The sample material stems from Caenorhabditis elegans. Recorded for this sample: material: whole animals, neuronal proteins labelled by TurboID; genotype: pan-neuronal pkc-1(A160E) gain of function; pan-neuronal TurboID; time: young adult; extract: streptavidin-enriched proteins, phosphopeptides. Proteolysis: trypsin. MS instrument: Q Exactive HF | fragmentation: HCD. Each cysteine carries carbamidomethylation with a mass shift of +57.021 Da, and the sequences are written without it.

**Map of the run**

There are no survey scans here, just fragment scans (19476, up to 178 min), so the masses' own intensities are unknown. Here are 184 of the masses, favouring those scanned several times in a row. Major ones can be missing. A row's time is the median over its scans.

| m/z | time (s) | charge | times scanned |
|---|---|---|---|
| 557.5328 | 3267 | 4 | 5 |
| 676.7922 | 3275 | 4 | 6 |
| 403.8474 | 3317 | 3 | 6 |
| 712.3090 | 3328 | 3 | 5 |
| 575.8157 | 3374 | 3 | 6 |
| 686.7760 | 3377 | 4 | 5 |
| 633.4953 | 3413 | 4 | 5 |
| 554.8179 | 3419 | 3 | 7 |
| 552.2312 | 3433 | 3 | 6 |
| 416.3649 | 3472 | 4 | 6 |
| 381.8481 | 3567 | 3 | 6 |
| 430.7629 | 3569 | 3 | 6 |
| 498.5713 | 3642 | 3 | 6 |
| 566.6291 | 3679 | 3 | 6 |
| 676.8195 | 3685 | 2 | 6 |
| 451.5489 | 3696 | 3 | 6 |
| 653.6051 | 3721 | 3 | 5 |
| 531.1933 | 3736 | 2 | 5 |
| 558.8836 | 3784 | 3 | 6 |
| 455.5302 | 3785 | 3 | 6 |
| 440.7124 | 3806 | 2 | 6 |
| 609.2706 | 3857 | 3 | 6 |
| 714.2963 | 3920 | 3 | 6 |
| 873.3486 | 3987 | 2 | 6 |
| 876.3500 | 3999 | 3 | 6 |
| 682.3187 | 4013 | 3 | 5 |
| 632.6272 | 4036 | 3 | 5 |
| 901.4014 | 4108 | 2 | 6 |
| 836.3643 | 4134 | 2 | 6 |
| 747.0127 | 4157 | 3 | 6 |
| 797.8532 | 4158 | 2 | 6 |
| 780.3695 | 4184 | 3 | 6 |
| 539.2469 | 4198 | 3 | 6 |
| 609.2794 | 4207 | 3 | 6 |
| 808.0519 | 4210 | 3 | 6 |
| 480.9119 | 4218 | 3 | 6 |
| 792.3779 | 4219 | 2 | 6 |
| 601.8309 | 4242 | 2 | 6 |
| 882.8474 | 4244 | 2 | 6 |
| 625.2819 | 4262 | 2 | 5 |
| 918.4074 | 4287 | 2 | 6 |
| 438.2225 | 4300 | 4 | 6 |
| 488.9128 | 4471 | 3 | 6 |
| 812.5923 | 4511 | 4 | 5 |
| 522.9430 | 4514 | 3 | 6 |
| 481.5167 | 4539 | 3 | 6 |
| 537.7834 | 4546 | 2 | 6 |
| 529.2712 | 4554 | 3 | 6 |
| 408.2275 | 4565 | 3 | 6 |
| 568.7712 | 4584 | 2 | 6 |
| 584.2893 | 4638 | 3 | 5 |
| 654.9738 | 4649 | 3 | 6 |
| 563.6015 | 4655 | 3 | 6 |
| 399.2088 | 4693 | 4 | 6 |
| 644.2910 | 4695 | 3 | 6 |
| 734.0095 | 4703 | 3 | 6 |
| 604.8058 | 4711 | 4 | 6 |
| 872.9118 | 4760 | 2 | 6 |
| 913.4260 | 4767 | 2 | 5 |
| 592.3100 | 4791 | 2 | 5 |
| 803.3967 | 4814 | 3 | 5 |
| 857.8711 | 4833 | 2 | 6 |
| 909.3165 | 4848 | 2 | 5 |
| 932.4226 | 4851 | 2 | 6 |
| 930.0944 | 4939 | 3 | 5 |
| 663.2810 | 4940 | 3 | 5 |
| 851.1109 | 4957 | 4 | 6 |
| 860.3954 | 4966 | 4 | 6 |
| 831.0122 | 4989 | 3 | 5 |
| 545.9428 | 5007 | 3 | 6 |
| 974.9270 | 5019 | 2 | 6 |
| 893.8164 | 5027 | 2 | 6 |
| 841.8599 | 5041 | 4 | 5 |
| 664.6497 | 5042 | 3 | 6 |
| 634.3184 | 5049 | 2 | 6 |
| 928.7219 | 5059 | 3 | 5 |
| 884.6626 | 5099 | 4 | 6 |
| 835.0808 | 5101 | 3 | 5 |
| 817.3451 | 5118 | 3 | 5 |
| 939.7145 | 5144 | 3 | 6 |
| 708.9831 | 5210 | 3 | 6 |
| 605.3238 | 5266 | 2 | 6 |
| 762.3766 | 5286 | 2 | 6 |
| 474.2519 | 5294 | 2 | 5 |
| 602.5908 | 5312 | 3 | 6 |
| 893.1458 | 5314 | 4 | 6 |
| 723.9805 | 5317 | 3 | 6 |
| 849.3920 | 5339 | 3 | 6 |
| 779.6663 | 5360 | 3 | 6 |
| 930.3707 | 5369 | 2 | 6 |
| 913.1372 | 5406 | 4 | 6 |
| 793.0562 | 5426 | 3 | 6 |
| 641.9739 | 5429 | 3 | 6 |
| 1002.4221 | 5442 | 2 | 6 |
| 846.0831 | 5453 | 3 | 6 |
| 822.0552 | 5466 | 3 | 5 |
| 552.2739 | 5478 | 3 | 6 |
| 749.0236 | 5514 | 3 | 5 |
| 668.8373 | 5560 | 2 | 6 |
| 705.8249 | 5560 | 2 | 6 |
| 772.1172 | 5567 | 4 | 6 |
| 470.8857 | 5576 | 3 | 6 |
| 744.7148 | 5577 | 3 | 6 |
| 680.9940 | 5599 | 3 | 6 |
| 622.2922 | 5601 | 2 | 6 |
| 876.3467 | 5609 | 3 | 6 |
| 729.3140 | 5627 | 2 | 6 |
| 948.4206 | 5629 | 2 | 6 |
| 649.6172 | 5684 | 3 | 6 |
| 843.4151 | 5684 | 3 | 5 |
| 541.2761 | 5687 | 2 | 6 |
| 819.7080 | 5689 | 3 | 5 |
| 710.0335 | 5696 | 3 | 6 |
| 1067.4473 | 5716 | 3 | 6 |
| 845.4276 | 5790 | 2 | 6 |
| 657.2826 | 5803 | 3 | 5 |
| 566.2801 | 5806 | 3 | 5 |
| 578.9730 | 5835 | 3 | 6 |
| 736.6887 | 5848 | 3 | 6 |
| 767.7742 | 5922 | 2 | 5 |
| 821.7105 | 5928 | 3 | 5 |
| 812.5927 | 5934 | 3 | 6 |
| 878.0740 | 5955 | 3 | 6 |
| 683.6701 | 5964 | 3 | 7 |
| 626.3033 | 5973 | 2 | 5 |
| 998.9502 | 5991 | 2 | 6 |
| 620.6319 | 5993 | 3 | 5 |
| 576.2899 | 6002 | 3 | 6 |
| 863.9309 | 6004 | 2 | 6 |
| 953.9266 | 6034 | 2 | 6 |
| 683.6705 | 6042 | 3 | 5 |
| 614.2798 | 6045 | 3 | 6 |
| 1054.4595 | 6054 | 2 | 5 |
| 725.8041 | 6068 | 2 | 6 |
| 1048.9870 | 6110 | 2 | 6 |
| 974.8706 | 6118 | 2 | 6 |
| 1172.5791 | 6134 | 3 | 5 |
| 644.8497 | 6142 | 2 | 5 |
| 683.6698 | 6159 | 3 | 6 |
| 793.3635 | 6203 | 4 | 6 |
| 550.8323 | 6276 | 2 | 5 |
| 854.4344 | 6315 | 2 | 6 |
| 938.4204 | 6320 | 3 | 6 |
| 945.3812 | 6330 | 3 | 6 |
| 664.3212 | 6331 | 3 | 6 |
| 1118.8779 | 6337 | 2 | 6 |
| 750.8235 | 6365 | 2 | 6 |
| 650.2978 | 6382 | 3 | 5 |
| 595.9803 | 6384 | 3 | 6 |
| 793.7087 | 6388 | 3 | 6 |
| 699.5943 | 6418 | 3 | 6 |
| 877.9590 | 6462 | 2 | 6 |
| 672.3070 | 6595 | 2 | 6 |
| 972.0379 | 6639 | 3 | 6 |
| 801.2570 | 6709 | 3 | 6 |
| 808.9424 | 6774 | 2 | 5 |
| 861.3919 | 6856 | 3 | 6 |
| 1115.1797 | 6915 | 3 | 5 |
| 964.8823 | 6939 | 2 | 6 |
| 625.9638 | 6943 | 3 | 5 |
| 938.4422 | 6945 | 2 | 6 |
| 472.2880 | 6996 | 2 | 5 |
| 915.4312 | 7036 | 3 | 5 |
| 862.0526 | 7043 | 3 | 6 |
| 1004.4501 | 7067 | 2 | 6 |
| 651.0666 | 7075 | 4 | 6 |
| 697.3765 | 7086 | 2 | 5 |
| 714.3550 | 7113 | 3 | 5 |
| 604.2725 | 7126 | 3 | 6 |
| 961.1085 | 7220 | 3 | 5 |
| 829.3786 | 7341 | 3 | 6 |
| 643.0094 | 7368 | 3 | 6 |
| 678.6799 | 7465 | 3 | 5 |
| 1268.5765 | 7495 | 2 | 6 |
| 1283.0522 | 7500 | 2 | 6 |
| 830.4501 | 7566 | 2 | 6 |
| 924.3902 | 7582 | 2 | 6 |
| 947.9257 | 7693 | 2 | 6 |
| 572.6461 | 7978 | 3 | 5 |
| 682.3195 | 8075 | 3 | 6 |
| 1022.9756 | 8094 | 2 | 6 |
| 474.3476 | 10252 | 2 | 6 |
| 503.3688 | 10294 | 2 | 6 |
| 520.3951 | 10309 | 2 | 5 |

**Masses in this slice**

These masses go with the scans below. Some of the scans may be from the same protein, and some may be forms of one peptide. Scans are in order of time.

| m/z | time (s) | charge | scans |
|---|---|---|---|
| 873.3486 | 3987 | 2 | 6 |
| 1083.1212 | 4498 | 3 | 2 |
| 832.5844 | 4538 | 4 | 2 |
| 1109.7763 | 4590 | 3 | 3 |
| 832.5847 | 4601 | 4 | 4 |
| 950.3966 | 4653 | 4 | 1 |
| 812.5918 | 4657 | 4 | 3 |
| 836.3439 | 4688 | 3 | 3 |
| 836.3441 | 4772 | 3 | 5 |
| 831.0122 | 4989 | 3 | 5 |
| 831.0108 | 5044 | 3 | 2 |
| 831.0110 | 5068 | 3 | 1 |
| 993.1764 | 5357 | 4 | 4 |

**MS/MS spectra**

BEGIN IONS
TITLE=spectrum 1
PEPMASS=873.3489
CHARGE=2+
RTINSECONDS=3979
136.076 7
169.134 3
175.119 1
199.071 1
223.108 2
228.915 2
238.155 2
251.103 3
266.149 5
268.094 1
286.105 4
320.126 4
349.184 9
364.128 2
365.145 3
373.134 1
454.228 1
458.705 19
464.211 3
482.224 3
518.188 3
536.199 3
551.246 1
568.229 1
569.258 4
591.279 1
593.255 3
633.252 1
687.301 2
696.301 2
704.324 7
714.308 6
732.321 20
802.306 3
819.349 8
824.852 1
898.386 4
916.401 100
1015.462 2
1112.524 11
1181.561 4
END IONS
Assigned peaks:
136.076 imm Y
175.119 y(1)
223.108 a(2)
251.103 b(2)
320.126 b(3)-H2O
349.184 y(3)
364.128 internal-S[+79.9663]PV
458.705 y(8)²⁺
464.211 y(4)
536.199 b(5)-H3PO4
568.229 internal-PPEED
591.279 y(11)-H3PO4²⁺
593.255 y(5)
633.252 b(6)-H3PO4
732.321 b(7)-H3PO4
819.349 y(7)
898.386 y(8)-H2O
916.401 y(8)
1015.462 y(9)
1112.524 y(10)
ID: YSSES[+79.9663]PVPPEEDSSR, 98%
From: AO13 ankyrin (unc-44, Q17343)

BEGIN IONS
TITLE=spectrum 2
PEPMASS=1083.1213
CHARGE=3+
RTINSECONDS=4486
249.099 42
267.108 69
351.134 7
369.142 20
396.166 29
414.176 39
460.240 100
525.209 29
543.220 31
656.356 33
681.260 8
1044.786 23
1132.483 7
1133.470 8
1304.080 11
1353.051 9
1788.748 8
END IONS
Assigned peaks:
249.099 b(2)-H2O
267.108 b(2)
396.166 b(3)-H2O
414.176 b(3)
460.240 y(4)
525.209 b(4)-H2O
543.220 b(4)
656.356 y(6)
1132.483 b(20)-NH3²⁺
1304.080 y(25)-H3PO4²⁺
1353.051 y(25)²⁺
1788.748 y(17)
ID: EHFEPEDDHSHVVGSQEYSASGS[+79.9663]PVPSEK, 35%; or EHFEPEDDHSHVVGSQEYSAS[+79.9663]GSPVPSEK, 10%; or EHFEPEDDHSHVVGSQEYS[+79.9663]ASGSPVPSEK, 10%
From: AO13 ankyrin (unc-44, Q17343), if the peptide is right

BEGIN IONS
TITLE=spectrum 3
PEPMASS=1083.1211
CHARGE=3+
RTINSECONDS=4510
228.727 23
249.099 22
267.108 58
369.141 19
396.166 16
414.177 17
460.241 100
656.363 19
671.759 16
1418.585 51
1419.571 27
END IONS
Assigned peaks:
249.099 b(2)-H2O
267.108 b(2)
396.166 b(3)-H2O
414.177 b(3)
460.241 y(4)
656.363 y(6)
671.759 b(11)-H2O²⁺
ID: EHFEPEDDHSHVVGSQEYSASGS[+79.9663]PVPSEK, 20%; or EHFEPEDDHS[+79.9663]HVVGSQEYSASGSPVPSEK, 15%; or EHFEPEDDHSHVVGSQEYSAS[+79.9663]GSPVPSEK, 5%; or EHFEPEDDHSHVVGSQEY[+79.9663]SASGSPVPSEK, 5%
From: AO13 ankyrin (unc-44, Q17343), if the peptide is right

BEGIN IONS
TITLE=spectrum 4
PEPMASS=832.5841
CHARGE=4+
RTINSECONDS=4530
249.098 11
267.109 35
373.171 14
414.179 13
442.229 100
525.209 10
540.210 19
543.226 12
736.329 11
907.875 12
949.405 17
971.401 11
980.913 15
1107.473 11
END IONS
Assigned peaks:
249.098 b(2)-H2O
267.109 b(2)
414.179 b(3)
442.229 y(4)-H3PO4
525.209 b(4)-H2O
540.210 y(4)
543.226 b(4)
736.329 y(6)
949.405 y(9)-H3PO4
971.401 b(17)-H2O²⁺
1107.473 y(11)-H3PO4
ID: EHFEPEDDHSHVVGSQEYSASGS[+79.9663]PVPS[+79.9663]EK, 65%; or EHFEPEDDHSHVVGSQEYSAS[+79.9663]GSPVPS[+79.9663]EK, 15%
From: AO13 ankyrin (unc-44, Q17343)

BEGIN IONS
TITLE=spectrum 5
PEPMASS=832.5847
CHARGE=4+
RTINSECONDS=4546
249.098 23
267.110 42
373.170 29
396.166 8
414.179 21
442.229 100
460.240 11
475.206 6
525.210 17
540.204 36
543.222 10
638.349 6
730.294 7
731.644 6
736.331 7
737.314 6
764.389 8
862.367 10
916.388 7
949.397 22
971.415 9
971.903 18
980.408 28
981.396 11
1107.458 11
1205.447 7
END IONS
Assigned peaks:
249.098 b(2)-H2O
267.110 b(2)
396.166 b(3)-H2O
414.179 b(3)
442.229 y(4)-H3PO4
475.206 y(9)-H3PO4²⁺
525.210 b(4)-H2O
540.204 y(4)
543.222 b(4)
638.349 y(6)-H3PO4
730.294 b(12)²⁺
736.331 y(6)
737.314 b(19)³⁺
862.367 y(8)-H3PO4
949.397 y(9)-H3PO4
971.415 b(17)-H2O²⁺
971.903 b(17)-NH3²⁺
980.408 b(17)²⁺
1107.458 y(11)-H3PO4
1205.447 y(11)
ID: EHFEPEDDHSHVVGSQEYSASGS[+79.9663]PVPS[+79.9663]EK, 80%; or EHFEPEDDHSHVVGSQEYSAS[+79.9663]GSPVPS[+79.9663]EK, 10%
From: AO13 ankyrin (unc-44, Q17343)

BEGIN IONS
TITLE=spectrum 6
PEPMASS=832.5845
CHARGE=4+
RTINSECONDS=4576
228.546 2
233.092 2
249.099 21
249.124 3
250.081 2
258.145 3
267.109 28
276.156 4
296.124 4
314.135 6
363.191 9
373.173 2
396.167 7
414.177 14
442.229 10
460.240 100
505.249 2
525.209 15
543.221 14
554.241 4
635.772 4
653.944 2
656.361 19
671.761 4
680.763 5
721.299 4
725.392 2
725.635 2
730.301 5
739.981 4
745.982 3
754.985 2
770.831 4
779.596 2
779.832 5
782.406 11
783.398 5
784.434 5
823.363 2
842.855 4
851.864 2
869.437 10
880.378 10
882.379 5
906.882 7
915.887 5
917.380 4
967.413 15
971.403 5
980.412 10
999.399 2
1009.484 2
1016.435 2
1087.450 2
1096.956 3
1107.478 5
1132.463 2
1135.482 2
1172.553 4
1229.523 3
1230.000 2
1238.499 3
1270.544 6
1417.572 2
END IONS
Assigned peaks:
249.099 b(2)-H2O
258.145 y(2)-H2O
267.109 b(2)
276.156 y(2)
296.124 internal-PSE-H2O
314.135 internal-PSE
363.191 y(3)
396.167 b(3)-H2O
414.177 b(3)
442.229 y(4)-H2O
460.240 y(4)
525.209 b(4)-H2O
543.221 b(4)
554.241 y(11)-H3PO4²⁺
635.772 y(12)-H3PO4²⁺
653.944 b(17)³⁺
656.361 y(6)
671.761 b(11)-H2O²⁺
680.763 b(11)²⁺
721.299 b(12)-H2O²⁺
730.301 b(12)²⁺
770.831 b(13)-H2O²⁺
779.832 b(13)²⁺
782.406 y(8)-H3PO4
823.363 y(7)
842.855 b(15)-H2O²⁺
851.864 b(15)²⁺
869.437 y(9)-H3PO4
880.378 y(8)
906.882 b(16)-H2O²⁺
915.887 b(16)²⁺
967.413 y(9)
971.403 b(17)-H2O²⁺
980.412 b(17)²⁺
1087.450 y(20)-H2O²⁺
1107.478 y(11)-H3PO4
1270.544 y(12)-H3PO4
ID: EHFEPEDDHSHVVGSQEYS[+79.9663]ASGS[+79.9663]PVPSEK, 95%
From: AO13 ankyrin (unc-44, Q17343)

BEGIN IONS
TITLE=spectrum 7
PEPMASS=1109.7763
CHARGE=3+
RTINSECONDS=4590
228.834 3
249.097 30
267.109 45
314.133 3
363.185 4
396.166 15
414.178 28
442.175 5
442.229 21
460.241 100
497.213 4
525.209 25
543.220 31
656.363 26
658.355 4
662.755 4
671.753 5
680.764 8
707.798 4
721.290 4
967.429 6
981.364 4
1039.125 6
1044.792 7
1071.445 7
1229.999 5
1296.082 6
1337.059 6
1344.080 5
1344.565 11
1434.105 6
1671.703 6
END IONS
Assigned peaks:
249.097 b(2)-H2O
267.109 b(2)
314.133 internal-PSE
363.185 y(3)
396.166 b(3)-H2O
414.178 b(3)
442.229 y(4)-H2O
460.241 y(4)
525.209 b(4)-H2O
543.220 b(4)
656.363 y(6)
671.753 b(11)-H3PO4²⁺
721.290 b(12)-H3PO4²⁺
981.364 b(8)-H2O
1344.080 y(25)-H3PO4²⁺
1671.703 y(16)-H2O
ID: EHFEPEDDHS[+79.9663]HVVGSQEYSASGS[+79.9663]PVPSEK, 25%; or EHFEPEDDHSHVVGSQEYS[+79.9663]ASGS[+79.9663]PVPSEK, 15%; or EHFEPEDDHSHVVGSQEY[+79.9663]SASGS[+79.9663]PVPSEK, 10%; or EHFEPEDDHSHVVGS[+79.9663]QEYSASGS[+79.9663]PVPSEK, 10%
From: AO13 ankyrin (unc-44, Q17343), if the peptide is right

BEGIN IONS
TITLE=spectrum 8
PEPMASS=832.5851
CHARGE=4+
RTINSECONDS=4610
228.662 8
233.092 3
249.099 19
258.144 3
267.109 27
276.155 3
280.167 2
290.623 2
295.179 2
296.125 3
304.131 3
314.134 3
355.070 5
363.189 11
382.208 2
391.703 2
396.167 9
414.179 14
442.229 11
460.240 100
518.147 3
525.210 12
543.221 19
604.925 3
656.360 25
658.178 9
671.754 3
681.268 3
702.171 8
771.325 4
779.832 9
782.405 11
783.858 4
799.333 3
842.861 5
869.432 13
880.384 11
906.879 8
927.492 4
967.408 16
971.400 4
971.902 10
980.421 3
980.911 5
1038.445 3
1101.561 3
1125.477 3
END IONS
The same precursor as scan 6. A modification may sit on another residue here, which would move the fragments between the two sites. The peaks in common include that scan's b(3), b(4), y(2), y(3), y(4), y(6), y(8) and y(9).
Assigned peaks:
249.099 b(2)-H2O
258.144 y(2)-H2O
267.109 b(2)
276.155 y(2)
296.125 internal-PSE-H2O
314.134 internal-PSE
363.189 y(3)
391.703 y(8)-H3PO4²⁺
396.167 b(3)-H2O
414.179 b(3)
442.229 y(4)-H2O
460.240 y(4)
525.210 b(4)-H2O
543.221 b(4)
656.360 y(6)
671.754 b(11)-H3PO4²⁺
782.405 y(8)-H3PO4
799.333 b(14)-H3PO4²⁺
842.861 b(15)-H3PO4²⁺
869.432 y(9)-H3PO4
880.384 y(8)
906.879 b(16)-H3PO4²⁺
967.408 y(9)
971.400 b(17)-H3PO4²⁺
971.902 b(17)-H3PO4²⁺ M+1
1038.445 y(10)
1125.477 y(11)
ID: EHFEPEDDHS[+79.9663]HVVGSQEYSASGS[+79.9663]PVPSEK, 60%; or EHFEPEDDHSHVVGS[+79.9663]QEYSASGS[+79.9663]PVPSEK, 35%
From: AO13 ankyrin (unc-44, Q17343)

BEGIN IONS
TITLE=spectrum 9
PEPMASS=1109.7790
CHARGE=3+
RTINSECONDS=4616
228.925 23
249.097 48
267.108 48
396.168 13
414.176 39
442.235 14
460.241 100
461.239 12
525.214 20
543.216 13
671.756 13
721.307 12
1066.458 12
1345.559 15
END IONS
Assigned peaks:
249.097 b(2)-H2O
267.108 b(2)
396.168 b(3)-H2O
414.176 b(3)
442.235 y(4)-H2O
460.241 y(4)
525.214 b(4)-H2O
543.216 b(4)
671.756 b(11)-H3PO4²⁺
ID: EHFEPEDDHS[+79.9663]HVVGSQEYSASGS[+79.9663]PVPSEK, 25%; or EHFEPEDDHS[+79.9663]HVVGSQEYSAS[+79.9663]GSPVPSEK, 5%; or EHFEPEDDHS[+79.9663]HVVGSQEYS[+79.9663]ASGSPVPSEK, 5%
From: AO13 ankyrin (unc-44, Q17343), if the peptide is right

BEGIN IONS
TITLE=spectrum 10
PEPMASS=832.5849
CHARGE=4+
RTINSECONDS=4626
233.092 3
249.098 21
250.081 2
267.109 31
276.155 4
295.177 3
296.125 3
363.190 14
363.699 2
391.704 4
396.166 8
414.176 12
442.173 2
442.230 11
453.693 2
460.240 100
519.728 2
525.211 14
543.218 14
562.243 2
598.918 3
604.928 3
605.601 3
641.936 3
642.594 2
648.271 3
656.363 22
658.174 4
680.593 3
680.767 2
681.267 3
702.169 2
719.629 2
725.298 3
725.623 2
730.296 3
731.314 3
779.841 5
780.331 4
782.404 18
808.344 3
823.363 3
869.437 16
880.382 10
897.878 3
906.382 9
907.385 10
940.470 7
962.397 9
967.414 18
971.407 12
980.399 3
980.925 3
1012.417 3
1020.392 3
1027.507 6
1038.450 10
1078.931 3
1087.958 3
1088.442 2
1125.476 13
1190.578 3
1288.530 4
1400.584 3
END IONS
Same precursor as scan 6. A modification may sit on another residue here, which would move the fragments between the two sites. The peaks in common include scan 6's b(13)²⁺, y(2), y(3), y(4), y(6), y(7), y(8) and y(9).
Assigned peaks:
249.098 b(2)-H2O
267.109 b(2)
276.155 y(2)
363.190 y(3)
391.704 y(8)-H3PO4²⁺
396.166 b(3)-H2O
414.176 b(3)
442.230 y(4)-H2O
460.240 y(4)
519.728 y(10)²⁺
525.211 b(4)-H2O
543.218 b(4)
656.363 y(6)
680.593 b(17)³⁺
680.767 b(11)²⁺
681.267 b(11)²⁺ M+1
730.296 b(12)²⁺
779.841 b(13)²⁺
782.404 y(8)-H3PO4
808.344 b(14)²⁺
823.363 y(7)
869.437 y(9)-H3PO4
880.382 y(8)
940.470 y(10)-H3PO4
967.414 y(9)
971.407 b(17)-H3PO4²⁺
1020.392 b(17)²⁺
1027.507 y(11)-H3PO4
1038.450 y(10)
1125.476 y(11)
1190.578 y(12)-H3PO4
1288.530 y(12)
ID: EHFEPEDDHSHVVGS[+79.9663]QEYSASGS[+79.9663]PVPSEK, 98%
From: AO13 ankyrin (unc-44, Q17343)

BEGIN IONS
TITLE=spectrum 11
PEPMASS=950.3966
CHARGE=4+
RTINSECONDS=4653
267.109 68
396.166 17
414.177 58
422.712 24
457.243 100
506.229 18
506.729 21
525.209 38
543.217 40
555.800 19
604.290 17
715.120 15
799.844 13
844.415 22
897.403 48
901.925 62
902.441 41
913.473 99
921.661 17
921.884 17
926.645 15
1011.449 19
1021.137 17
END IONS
Assigned peaks:
267.109 b(2)
396.166 b(3)-H2O
414.177 b(3)
457.243 y(8)-H3PO4²⁺
506.229 y(8)²⁺
506.729 y(8)²⁺ M+1
525.209 b(4)-H2O
543.217 b(4)
604.290 y(10)²⁺
913.473 y(8)-H3PO4
1011.449 y(8)
ID: EHFEPEDDHSHVVGSQEYSASGS[+79.9663]PVPSEKS[+79.9663]VER, 10%; or EHFEPEDDHSHVVGSQEYSASGS[+79.9663]PVPS[+79.9663]EKSVER, 10%; or EHFEPEDDHS[+79.9663]HVVGSQEYSASGSPVPSEKS[+79.9663]VER, 5%; or EHFEPEDDHS[+79.9663]HVVGSQEYSASGSPVPS[+79.9663]EKSVER, 5%
From: AO13 ankyrin (unc-44, Q17343), if the peptide is right

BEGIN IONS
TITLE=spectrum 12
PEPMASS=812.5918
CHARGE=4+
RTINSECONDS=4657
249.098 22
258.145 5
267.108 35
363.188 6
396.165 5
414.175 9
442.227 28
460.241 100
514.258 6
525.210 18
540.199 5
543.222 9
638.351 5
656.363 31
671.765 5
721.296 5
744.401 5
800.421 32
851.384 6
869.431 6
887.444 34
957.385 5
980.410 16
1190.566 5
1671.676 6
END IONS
Compared with scan 6, this peptide measures about 79.97 Da lighter. The peaks in common include scan 6's b(2), b(3), b(4), b(17)²⁺, y(3), y(4) and y(6). Shifted by that mass: scan 6's y(8) to 800.421, y(9) to 887.444.
Assigned peaks:
249.098 b(2)-H2O
258.145 y(2)-H2O
267.108 b(2)
363.188 y(3)
396.165 b(3)-H2O
414.175 b(3)
442.227 y(4)-H2O
460.241 y(4)
514.258 y(11)-H3PO4²⁺
525.210 b(4)-H2O
543.222 b(4)
638.351 y(6)-H2O
656.363 y(6)
671.765 b(11)-H2O²⁺
721.296 b(12)-H2O²⁺
800.421 y(8)
869.431 y(9)-H2O
887.444 y(9)
980.410 b(17)²⁺
1190.566 y(12)-H3PO4
1671.676 y(16)-H2O
ID: EHFEPEDDHSHVVGSQEYS[+79.9663]ASGSPVPSEK, 80%
From: AO13 ankyrin (unc-44, Q17343), if the peptide is right

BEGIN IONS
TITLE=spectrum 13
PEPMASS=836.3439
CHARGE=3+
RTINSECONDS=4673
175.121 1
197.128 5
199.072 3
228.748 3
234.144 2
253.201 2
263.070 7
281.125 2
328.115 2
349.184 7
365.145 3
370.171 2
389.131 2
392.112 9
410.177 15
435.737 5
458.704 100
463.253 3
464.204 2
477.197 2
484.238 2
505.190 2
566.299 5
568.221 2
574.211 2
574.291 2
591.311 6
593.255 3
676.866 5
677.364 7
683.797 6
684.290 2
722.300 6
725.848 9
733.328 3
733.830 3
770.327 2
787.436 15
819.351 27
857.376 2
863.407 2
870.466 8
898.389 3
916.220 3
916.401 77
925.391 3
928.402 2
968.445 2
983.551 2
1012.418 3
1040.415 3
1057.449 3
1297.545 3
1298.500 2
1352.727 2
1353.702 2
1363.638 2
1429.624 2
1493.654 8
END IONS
Against scan 1, the neutral mass is about 761.33 Da heavier. Recurring here: scan 1's y(1), y(3), y(4), y(5), y(7), y(8) and y(8)²⁺. Moved by the same mass: that scan's b(2) to 1012.418 (b(8) here).
Assigned peaks:
175.121 y(1)
197.128 internal-PV
199.072 b(2)-CH4SO
263.070 b(2)
328.115 b(3)-CH4SO
349.184 y(3)
392.112 b(3)
410.177 y(7)²⁺
458.704 y(8)²⁺
464.204 y(4)
505.190 b(4)
568.221 internal-PPEED
593.255 y(5)
722.300 y(6)
819.351 y(7)
898.389 y(8)-H2O
916.401 y(8)
925.391 b(7)
928.402 y(16)-H2O²⁺
1012.418 b(8)
1297.545 b(11)-H3PO4
1493.654 b(13)-H3PO4
ID: M[+15.9949]DELEKYSSES[+79.9663]PVPPEEDSSR, 85%; or M[+15.9949]DELEKYSS[+79.9663]ESPVPPEEDSSR, 10%
From: AO13 ankyrin (unc-44, Q17343)

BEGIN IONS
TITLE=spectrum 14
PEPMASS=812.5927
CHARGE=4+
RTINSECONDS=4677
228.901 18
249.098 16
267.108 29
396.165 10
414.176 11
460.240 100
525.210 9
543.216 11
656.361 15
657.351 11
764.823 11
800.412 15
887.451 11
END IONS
Assigned peaks:
249.098 b(2)-H2O
267.108 b(2)
396.165 b(3)-H2O
414.176 b(3)
460.240 y(4)
525.210 b(4)-H2O
543.216 b(4)
656.361 y(6)
800.412 y(8)
887.451 y(9)
ID: EHFEPEDDHSHVVGSQEYS[+79.9663]ASGSPVPSEK, 35%; or EHFEPEDDHS[+79.9663]HVVGSQEYSASGSPVPSEK, 20%; or EHFEPEDDHSHVVGS[+79.9663]QEYSASGSPVPSEK, 15%; or EHFEPEDDHSHVVGSQEY[+79.9663]SASGSPVPSEK, 10%
From: AO13 ankyrin (unc-44, Q17343)

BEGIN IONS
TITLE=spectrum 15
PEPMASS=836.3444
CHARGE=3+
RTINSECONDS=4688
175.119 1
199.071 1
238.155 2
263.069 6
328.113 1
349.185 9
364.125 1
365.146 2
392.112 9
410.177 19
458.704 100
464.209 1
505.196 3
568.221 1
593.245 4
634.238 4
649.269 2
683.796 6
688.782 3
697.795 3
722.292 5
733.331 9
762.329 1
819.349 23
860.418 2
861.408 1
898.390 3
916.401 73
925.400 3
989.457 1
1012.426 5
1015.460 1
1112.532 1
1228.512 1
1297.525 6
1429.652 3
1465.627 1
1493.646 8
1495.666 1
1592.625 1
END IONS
The same precursor as scan 13 and at about the same time. The peaks in common include that scan's y(3), y(4), y(5), y(6), y(7), y(7)²⁺, y(8) and y(8)²⁺.
Assigned peaks:
175.119 y(1)
199.071 b(2)-CH4SO
263.069 b(2)
328.113 b(3)-CH4SO
349.185 y(3)
364.125 internal-S[+79.9663]PV
392.112 b(3)
410.177 y(7)²⁺
458.704 y(8)²⁺
464.209 y(4)
505.196 b(4)
568.221 internal-PPEED
593.245 y(5)
634.238 b(5)
649.269 b(11)-H3PO4²⁺
697.795 b(12)-H3PO4²⁺
722.292 y(6)
762.329 b(6)
819.349 y(7)
898.390 y(8)-H2O
916.401 y(8)
925.400 b(7)
1012.426 b(8)
1015.460 y(9)
1112.532 y(10)
1228.512 b(10)
1297.525 b(11)-H3PO4
1493.646 b(13)-H3PO4
ID: M[+15.9949]DELEKYSSES[+79.9663]PVPPEEDSSR, 95%; or M[+15.9949]DELEKYSS[+79.9663]ESPVPPEEDSSR, 5%
From: AO13 ankyrin (unc-44, Q17343)

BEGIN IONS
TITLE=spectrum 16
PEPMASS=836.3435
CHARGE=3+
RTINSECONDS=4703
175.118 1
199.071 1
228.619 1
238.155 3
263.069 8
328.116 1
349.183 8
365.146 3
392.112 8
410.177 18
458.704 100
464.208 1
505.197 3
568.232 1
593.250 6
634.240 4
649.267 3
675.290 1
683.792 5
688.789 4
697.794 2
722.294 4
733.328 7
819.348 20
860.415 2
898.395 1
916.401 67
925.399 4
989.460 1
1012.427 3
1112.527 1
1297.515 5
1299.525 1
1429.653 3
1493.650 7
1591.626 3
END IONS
Same precursor as scan 13. Shared peaks include that scan's y(3), y(4), y(5), y(6), y(7), y(7)²⁺, y(8) and y(8)²⁺.
Assigned peaks:
175.118 y(1)
199.071 b(2)-CH4SO
263.069 b(2)
328.116 b(3)-CH4SO
349.183 y(3)
392.112 b(3)
410.177 y(7)²⁺
458.704 y(8)²⁺
464.208 y(4)
505.197 b(4)
593.250 y(5)
634.240 b(5)
649.267 b(11)-H3PO4²⁺
697.794 b(12)-H3PO4²⁺
722.294 y(6)
819.348 y(7)
898.395 y(8)-H2O
916.401 y(8)
925.399 b(7)
1012.427 b(8)
1112.527 y(10)
1297.515 b(11)-H3PO4
1493.650 b(13)-H3PO4
1591.626 b(13)
ID: M[+15.9949]DELEKYSSES[+79.9663]PVPPEEDSSR, 70%; or M[+15.9949]DELEKYSS[+79.9663]ESPVPPEEDSSR, 25%
From: AO13 ankyrin (unc-44, Q17343)

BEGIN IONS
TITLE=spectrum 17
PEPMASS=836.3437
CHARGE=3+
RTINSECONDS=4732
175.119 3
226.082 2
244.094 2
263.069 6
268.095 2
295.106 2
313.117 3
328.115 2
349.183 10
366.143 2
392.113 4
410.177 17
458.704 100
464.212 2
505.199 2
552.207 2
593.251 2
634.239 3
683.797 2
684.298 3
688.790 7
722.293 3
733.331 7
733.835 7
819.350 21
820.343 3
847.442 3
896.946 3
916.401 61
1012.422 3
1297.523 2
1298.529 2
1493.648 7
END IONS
The same precursor as scan 13. Recurring here: that scan's y(3), y(4), y(5), y(6), y(7), y(7)²⁺, y(8) and y(8)²⁺.
Assigned peaks:
175.119 y(1)
263.069 b(2)
328.115 b(3)-CH4SO
349.183 y(3)
392.113 b(3)
410.177 y(7)²⁺
458.704 y(8)²⁺
464.212 y(4)
505.199 b(4)
593.251 y(5)
634.239 b(5)
722.293 y(6)
819.350 y(7)
916.401 y(8)
1012.422 b(8)
1297.523 b(11)-H3PO4
1298.529 b(11)-H3PO4 M+1
1493.648 b(13)-H3PO4
ID: M[+15.9949]DELEKYSSES[+79.9663]PVPPEEDSSR, 80%; or M[+15.9949]DELEKYSS[+79.9663]ESPVPPEEDSSR, 15%
From: AO13 ankyrin (unc-44, Q17343)

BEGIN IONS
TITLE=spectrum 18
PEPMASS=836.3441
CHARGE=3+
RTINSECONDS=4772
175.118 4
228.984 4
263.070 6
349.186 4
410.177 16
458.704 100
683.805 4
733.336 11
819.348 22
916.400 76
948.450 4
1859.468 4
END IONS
The same precursor as scan 13, but 2 min later. Recurring here: that scan's b(2), y(1), y(3), y(7), y(7)²⁺, y(8) and y(8)²⁺.
Assigned peaks:
175.118 y(1)
263.070 b(2)
349.186 y(3)
410.177 y(7)²⁺
458.704 y(8)²⁺
819.348 y(7)
916.400 y(8)
ID: M[+15.9949]DELEKYSSES[+79.9663]PVPPEEDSSR, 60%; or M[+15.9949]DELEKYSS[+79.9663]ESPVPPEEDSSR, 10%; or M[+15.9949]DELEKYS[+79.9663]SESPVPPEEDSSR, 10%
From: AO13 ankyrin (unc-44, Q17343)

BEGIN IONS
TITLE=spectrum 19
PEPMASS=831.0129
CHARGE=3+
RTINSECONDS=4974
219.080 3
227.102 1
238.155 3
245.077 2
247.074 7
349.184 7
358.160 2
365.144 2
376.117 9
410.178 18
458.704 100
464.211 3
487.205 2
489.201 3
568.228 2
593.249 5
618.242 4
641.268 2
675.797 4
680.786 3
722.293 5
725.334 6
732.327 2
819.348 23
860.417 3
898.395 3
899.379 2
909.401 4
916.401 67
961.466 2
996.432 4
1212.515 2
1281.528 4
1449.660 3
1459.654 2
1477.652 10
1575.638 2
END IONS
Compared with scan 13, this peptide measures about 15.99 Da lighter. Recurring here: scan 13's y(3), y(4), y(5), y(6), y(7), y(7)²⁺, y(8) and y(8)²⁺. Moved by the same mass: that scan's b(2) to 247.074, b(3) to 376.117, b(4) to 489.201, b(7) to 909.401, b(8) to 996.432.
Assigned peaks:
219.080 a(2)
227.102 internal-PE
245.077 internal-DE
247.074 b(2)
349.184 y(3)
358.160 internal-DEL
376.117 b(3)
410.178 y(7)²⁺
458.704 y(8)²⁺
464.211 y(4)
487.205 internal-DELE
489.201 b(4)
568.228 internal-PPEED
593.249 y(5)
618.242 b(5)
641.268 b(11)-H3PO4²⁺
722.293 y(6)
819.348 y(7)
898.395 y(8)-H2O
899.379 y(8)-NH3
909.401 b(7)
916.401 y(8)
996.432 b(8)
1212.515 b(10)
1281.528 b(11)-H3PO4
1477.652 b(13)-H3PO4
1575.638 b(13)
ID: MDELEKYSSES[+79.9663]PVPPEEDSSR, 95%
From: AO13 ankyrin (unc-44, Q17343)

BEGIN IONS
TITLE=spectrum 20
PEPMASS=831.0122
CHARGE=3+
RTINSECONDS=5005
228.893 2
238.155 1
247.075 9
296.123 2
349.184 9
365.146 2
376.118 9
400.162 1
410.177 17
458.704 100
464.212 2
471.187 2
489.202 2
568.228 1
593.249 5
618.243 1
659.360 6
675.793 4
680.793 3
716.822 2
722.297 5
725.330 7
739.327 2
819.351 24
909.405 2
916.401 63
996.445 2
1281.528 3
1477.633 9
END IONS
The same precursor as scan 19. Recurring here: that scan's y(3), y(4), y(5), y(6), y(7), y(7)²⁺, y(8) and y(8)²⁺.
Assigned peaks:
247.075 b(2)
349.184 y(3)
376.118 b(3)
410.177 y(7)²⁺
458.704 y(8)²⁺
464.212 y(4)
471.187 b(4)-H2O
489.202 b(4)
568.228 internal-PPEED
593.249 y(5)
618.243 b(5)
722.297 y(6)
739.327 b(13)-H3PO4²⁺
819.351 y(7)
909.405 b(7)
916.401 y(8)
996.445 b(8)
1281.528 b(11)-H3PO4
ID: MDELEKYSSES[+79.9663]PVPPEEDSSR, 80%; or MDELEKYSS[+79.9663]ESPVPPEEDSSR, 15%
From: AO13 ankyrin (unc-44, Q17343)

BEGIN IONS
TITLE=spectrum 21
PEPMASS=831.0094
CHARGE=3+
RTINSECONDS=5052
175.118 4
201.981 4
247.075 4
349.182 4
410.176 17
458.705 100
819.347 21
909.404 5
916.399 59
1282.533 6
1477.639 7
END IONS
The same precursor as scan 19. The peaks in common include that scan's b(2), b(7), y(3), y(7), y(7)²⁺, y(8) and y(8)²⁺.
Assigned peaks:
175.118 y(1)
247.075 b(2)
349.182 y(3)
410.176 y(7)²⁺
458.705 y(8)²⁺
819.347 y(7)
909.404 b(7)
916.399 y(8)
1477.639 b(13)-H3PO4
ID: MDELEKYSSES[+79.9663]PVPPEEDSSR, 65%; or MDELEKYSS[+79.9663]ESPVPPEEDSSR, 15%; or MDELEKYS[+79.9663]SESPVPPEEDSSR, 10%
From: AO13 ankyrin (unc-44, Q17343)

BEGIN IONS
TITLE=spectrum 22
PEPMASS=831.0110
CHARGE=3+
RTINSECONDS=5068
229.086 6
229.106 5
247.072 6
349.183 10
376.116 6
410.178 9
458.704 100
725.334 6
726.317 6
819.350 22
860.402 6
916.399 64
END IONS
Same precursor as scan 19, but 2 min later. The peaks in common include that scan's b(2), b(3), y(3), y(7), y(7)²⁺, y(8) and y(8)²⁺.
Assigned peaks:
247.072 b(2)
349.183 y(3)
376.116 b(3)
410.178 y(7)²⁺
458.704 y(8)²⁺
819.350 y(7)
916.399 y(8)
ID: MDELEKYSSES[+79.9663]PVPPEEDSSR, 60%; or MDELEKYSS[+79.9663]ESPVPPEEDSSR, 10%; or MDELEKYS[+79.9663]SESPVPPEEDSSR, 10%; or MDELEKY[+79.9663]SSESPVPPEEDSSR, 5%
From: AO13 ankyrin (unc-44, Q17343)

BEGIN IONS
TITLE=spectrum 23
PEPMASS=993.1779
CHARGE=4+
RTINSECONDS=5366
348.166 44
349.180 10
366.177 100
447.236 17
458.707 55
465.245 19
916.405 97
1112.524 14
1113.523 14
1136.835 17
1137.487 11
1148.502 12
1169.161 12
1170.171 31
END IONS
Assigned peaks:
348.166 b(3)-H2O
349.180 y(3)
366.177 b(3)
447.236 b(4)-H2O
458.707 y(8)²⁺
465.245 b(4)
916.405 y(8)
1112.524 y(10)
1113.523 y(10) M+1
1169.161 y(30)³⁺
ID: EHVVPDEEIDSGRM[+15.9949]DELEKY[+79.9663]SSESPVPPEEDSSR, 25%; or EHVVPDEEIDSGRM[+15.9949]DELEKYSSES[+79.9663]PVPPEEDSSR, 20%; or EHVVPDEEIDS[+79.9663]GRM[+15.9949]DELEKYSSESPVPPEEDSSR, 5%
From: AO13 ankyrin (unc-44, Q17343), if the peptide is right

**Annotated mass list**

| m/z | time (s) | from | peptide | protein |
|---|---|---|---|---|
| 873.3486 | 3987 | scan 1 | YSSES[+79.9663]PVPPEEDSSR | unc-44 |
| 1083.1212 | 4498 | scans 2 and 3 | EHFEPEDDHSHVVGSQEYSASGS[+79.9663]PVPSEK (only a guess) | unc-44, if the peptide is right |
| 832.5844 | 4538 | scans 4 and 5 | EHFEPEDDHSHVVGSQEYSASGS[+79.9663]PVPS[+79.9663]EK (site uncertain) | unc-44 |
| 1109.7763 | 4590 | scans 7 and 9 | EHFEPEDDHS[+79.9663]HVVGSQEYSASGS[+79.9663]PVPSEK (only a guess) | unc-44, if the peptide is right |
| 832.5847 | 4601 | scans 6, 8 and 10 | EHFEPEDDHSHVVGS[+79.9663]QEYSASGS[+79.9663]PVPSEK | unc-44 |
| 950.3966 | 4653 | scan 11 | EHFEPEDDHSHVVGSQEYSASGS[+79.9663]PVPSEKS[+79.9663]VER (only a guess) | unc-44, if the peptide is right |
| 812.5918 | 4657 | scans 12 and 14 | EHFEPEDDHSHVVGSQEYS[+79.9663]ASGSPVPSEK (uncertain) | unc-44, if the peptide is right |
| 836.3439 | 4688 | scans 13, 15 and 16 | M[+15.9949]DELEKYSSES[+79.9663]PVPPEEDSSR (site uncertain) | unc-44 |
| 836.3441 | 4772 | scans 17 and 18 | M[+15.9949]DELEKYSSES[+79.9663]PVPPEEDSSR (site uncertain) | unc-44 |
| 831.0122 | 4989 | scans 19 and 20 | MDELEKYSSES[+79.9663]PVPPEEDSSR | unc-44 |
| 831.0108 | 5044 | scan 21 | MDELEKYSSES[+79.9663]PVPPEEDSSR (site uncertain) | unc-44 |
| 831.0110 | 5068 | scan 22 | MDELEKYSSES[+79.9663]PVPPEEDSSR (site uncertain) | unc-44 |
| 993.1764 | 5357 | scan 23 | EHVVPDEEIDSGRM[+15.9949]DELEKY[+79.9663]SSESPVPPEEDSSR (only a guess) | unc-44, if the peptide is right |

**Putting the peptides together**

- Scans 1, 4, 5, 6, 8, 10, 13, 14, 15, 16, 17, 18, 19, 20, 21 and 22: 3 peptides of AO13 ankyrin (unc-44, Q17343). These scans cover residues 5760-5780 and 5793-5821 of its 6994 residues. Scans 2, 3, 7, 9, 11, 12 and 23 may belong here too.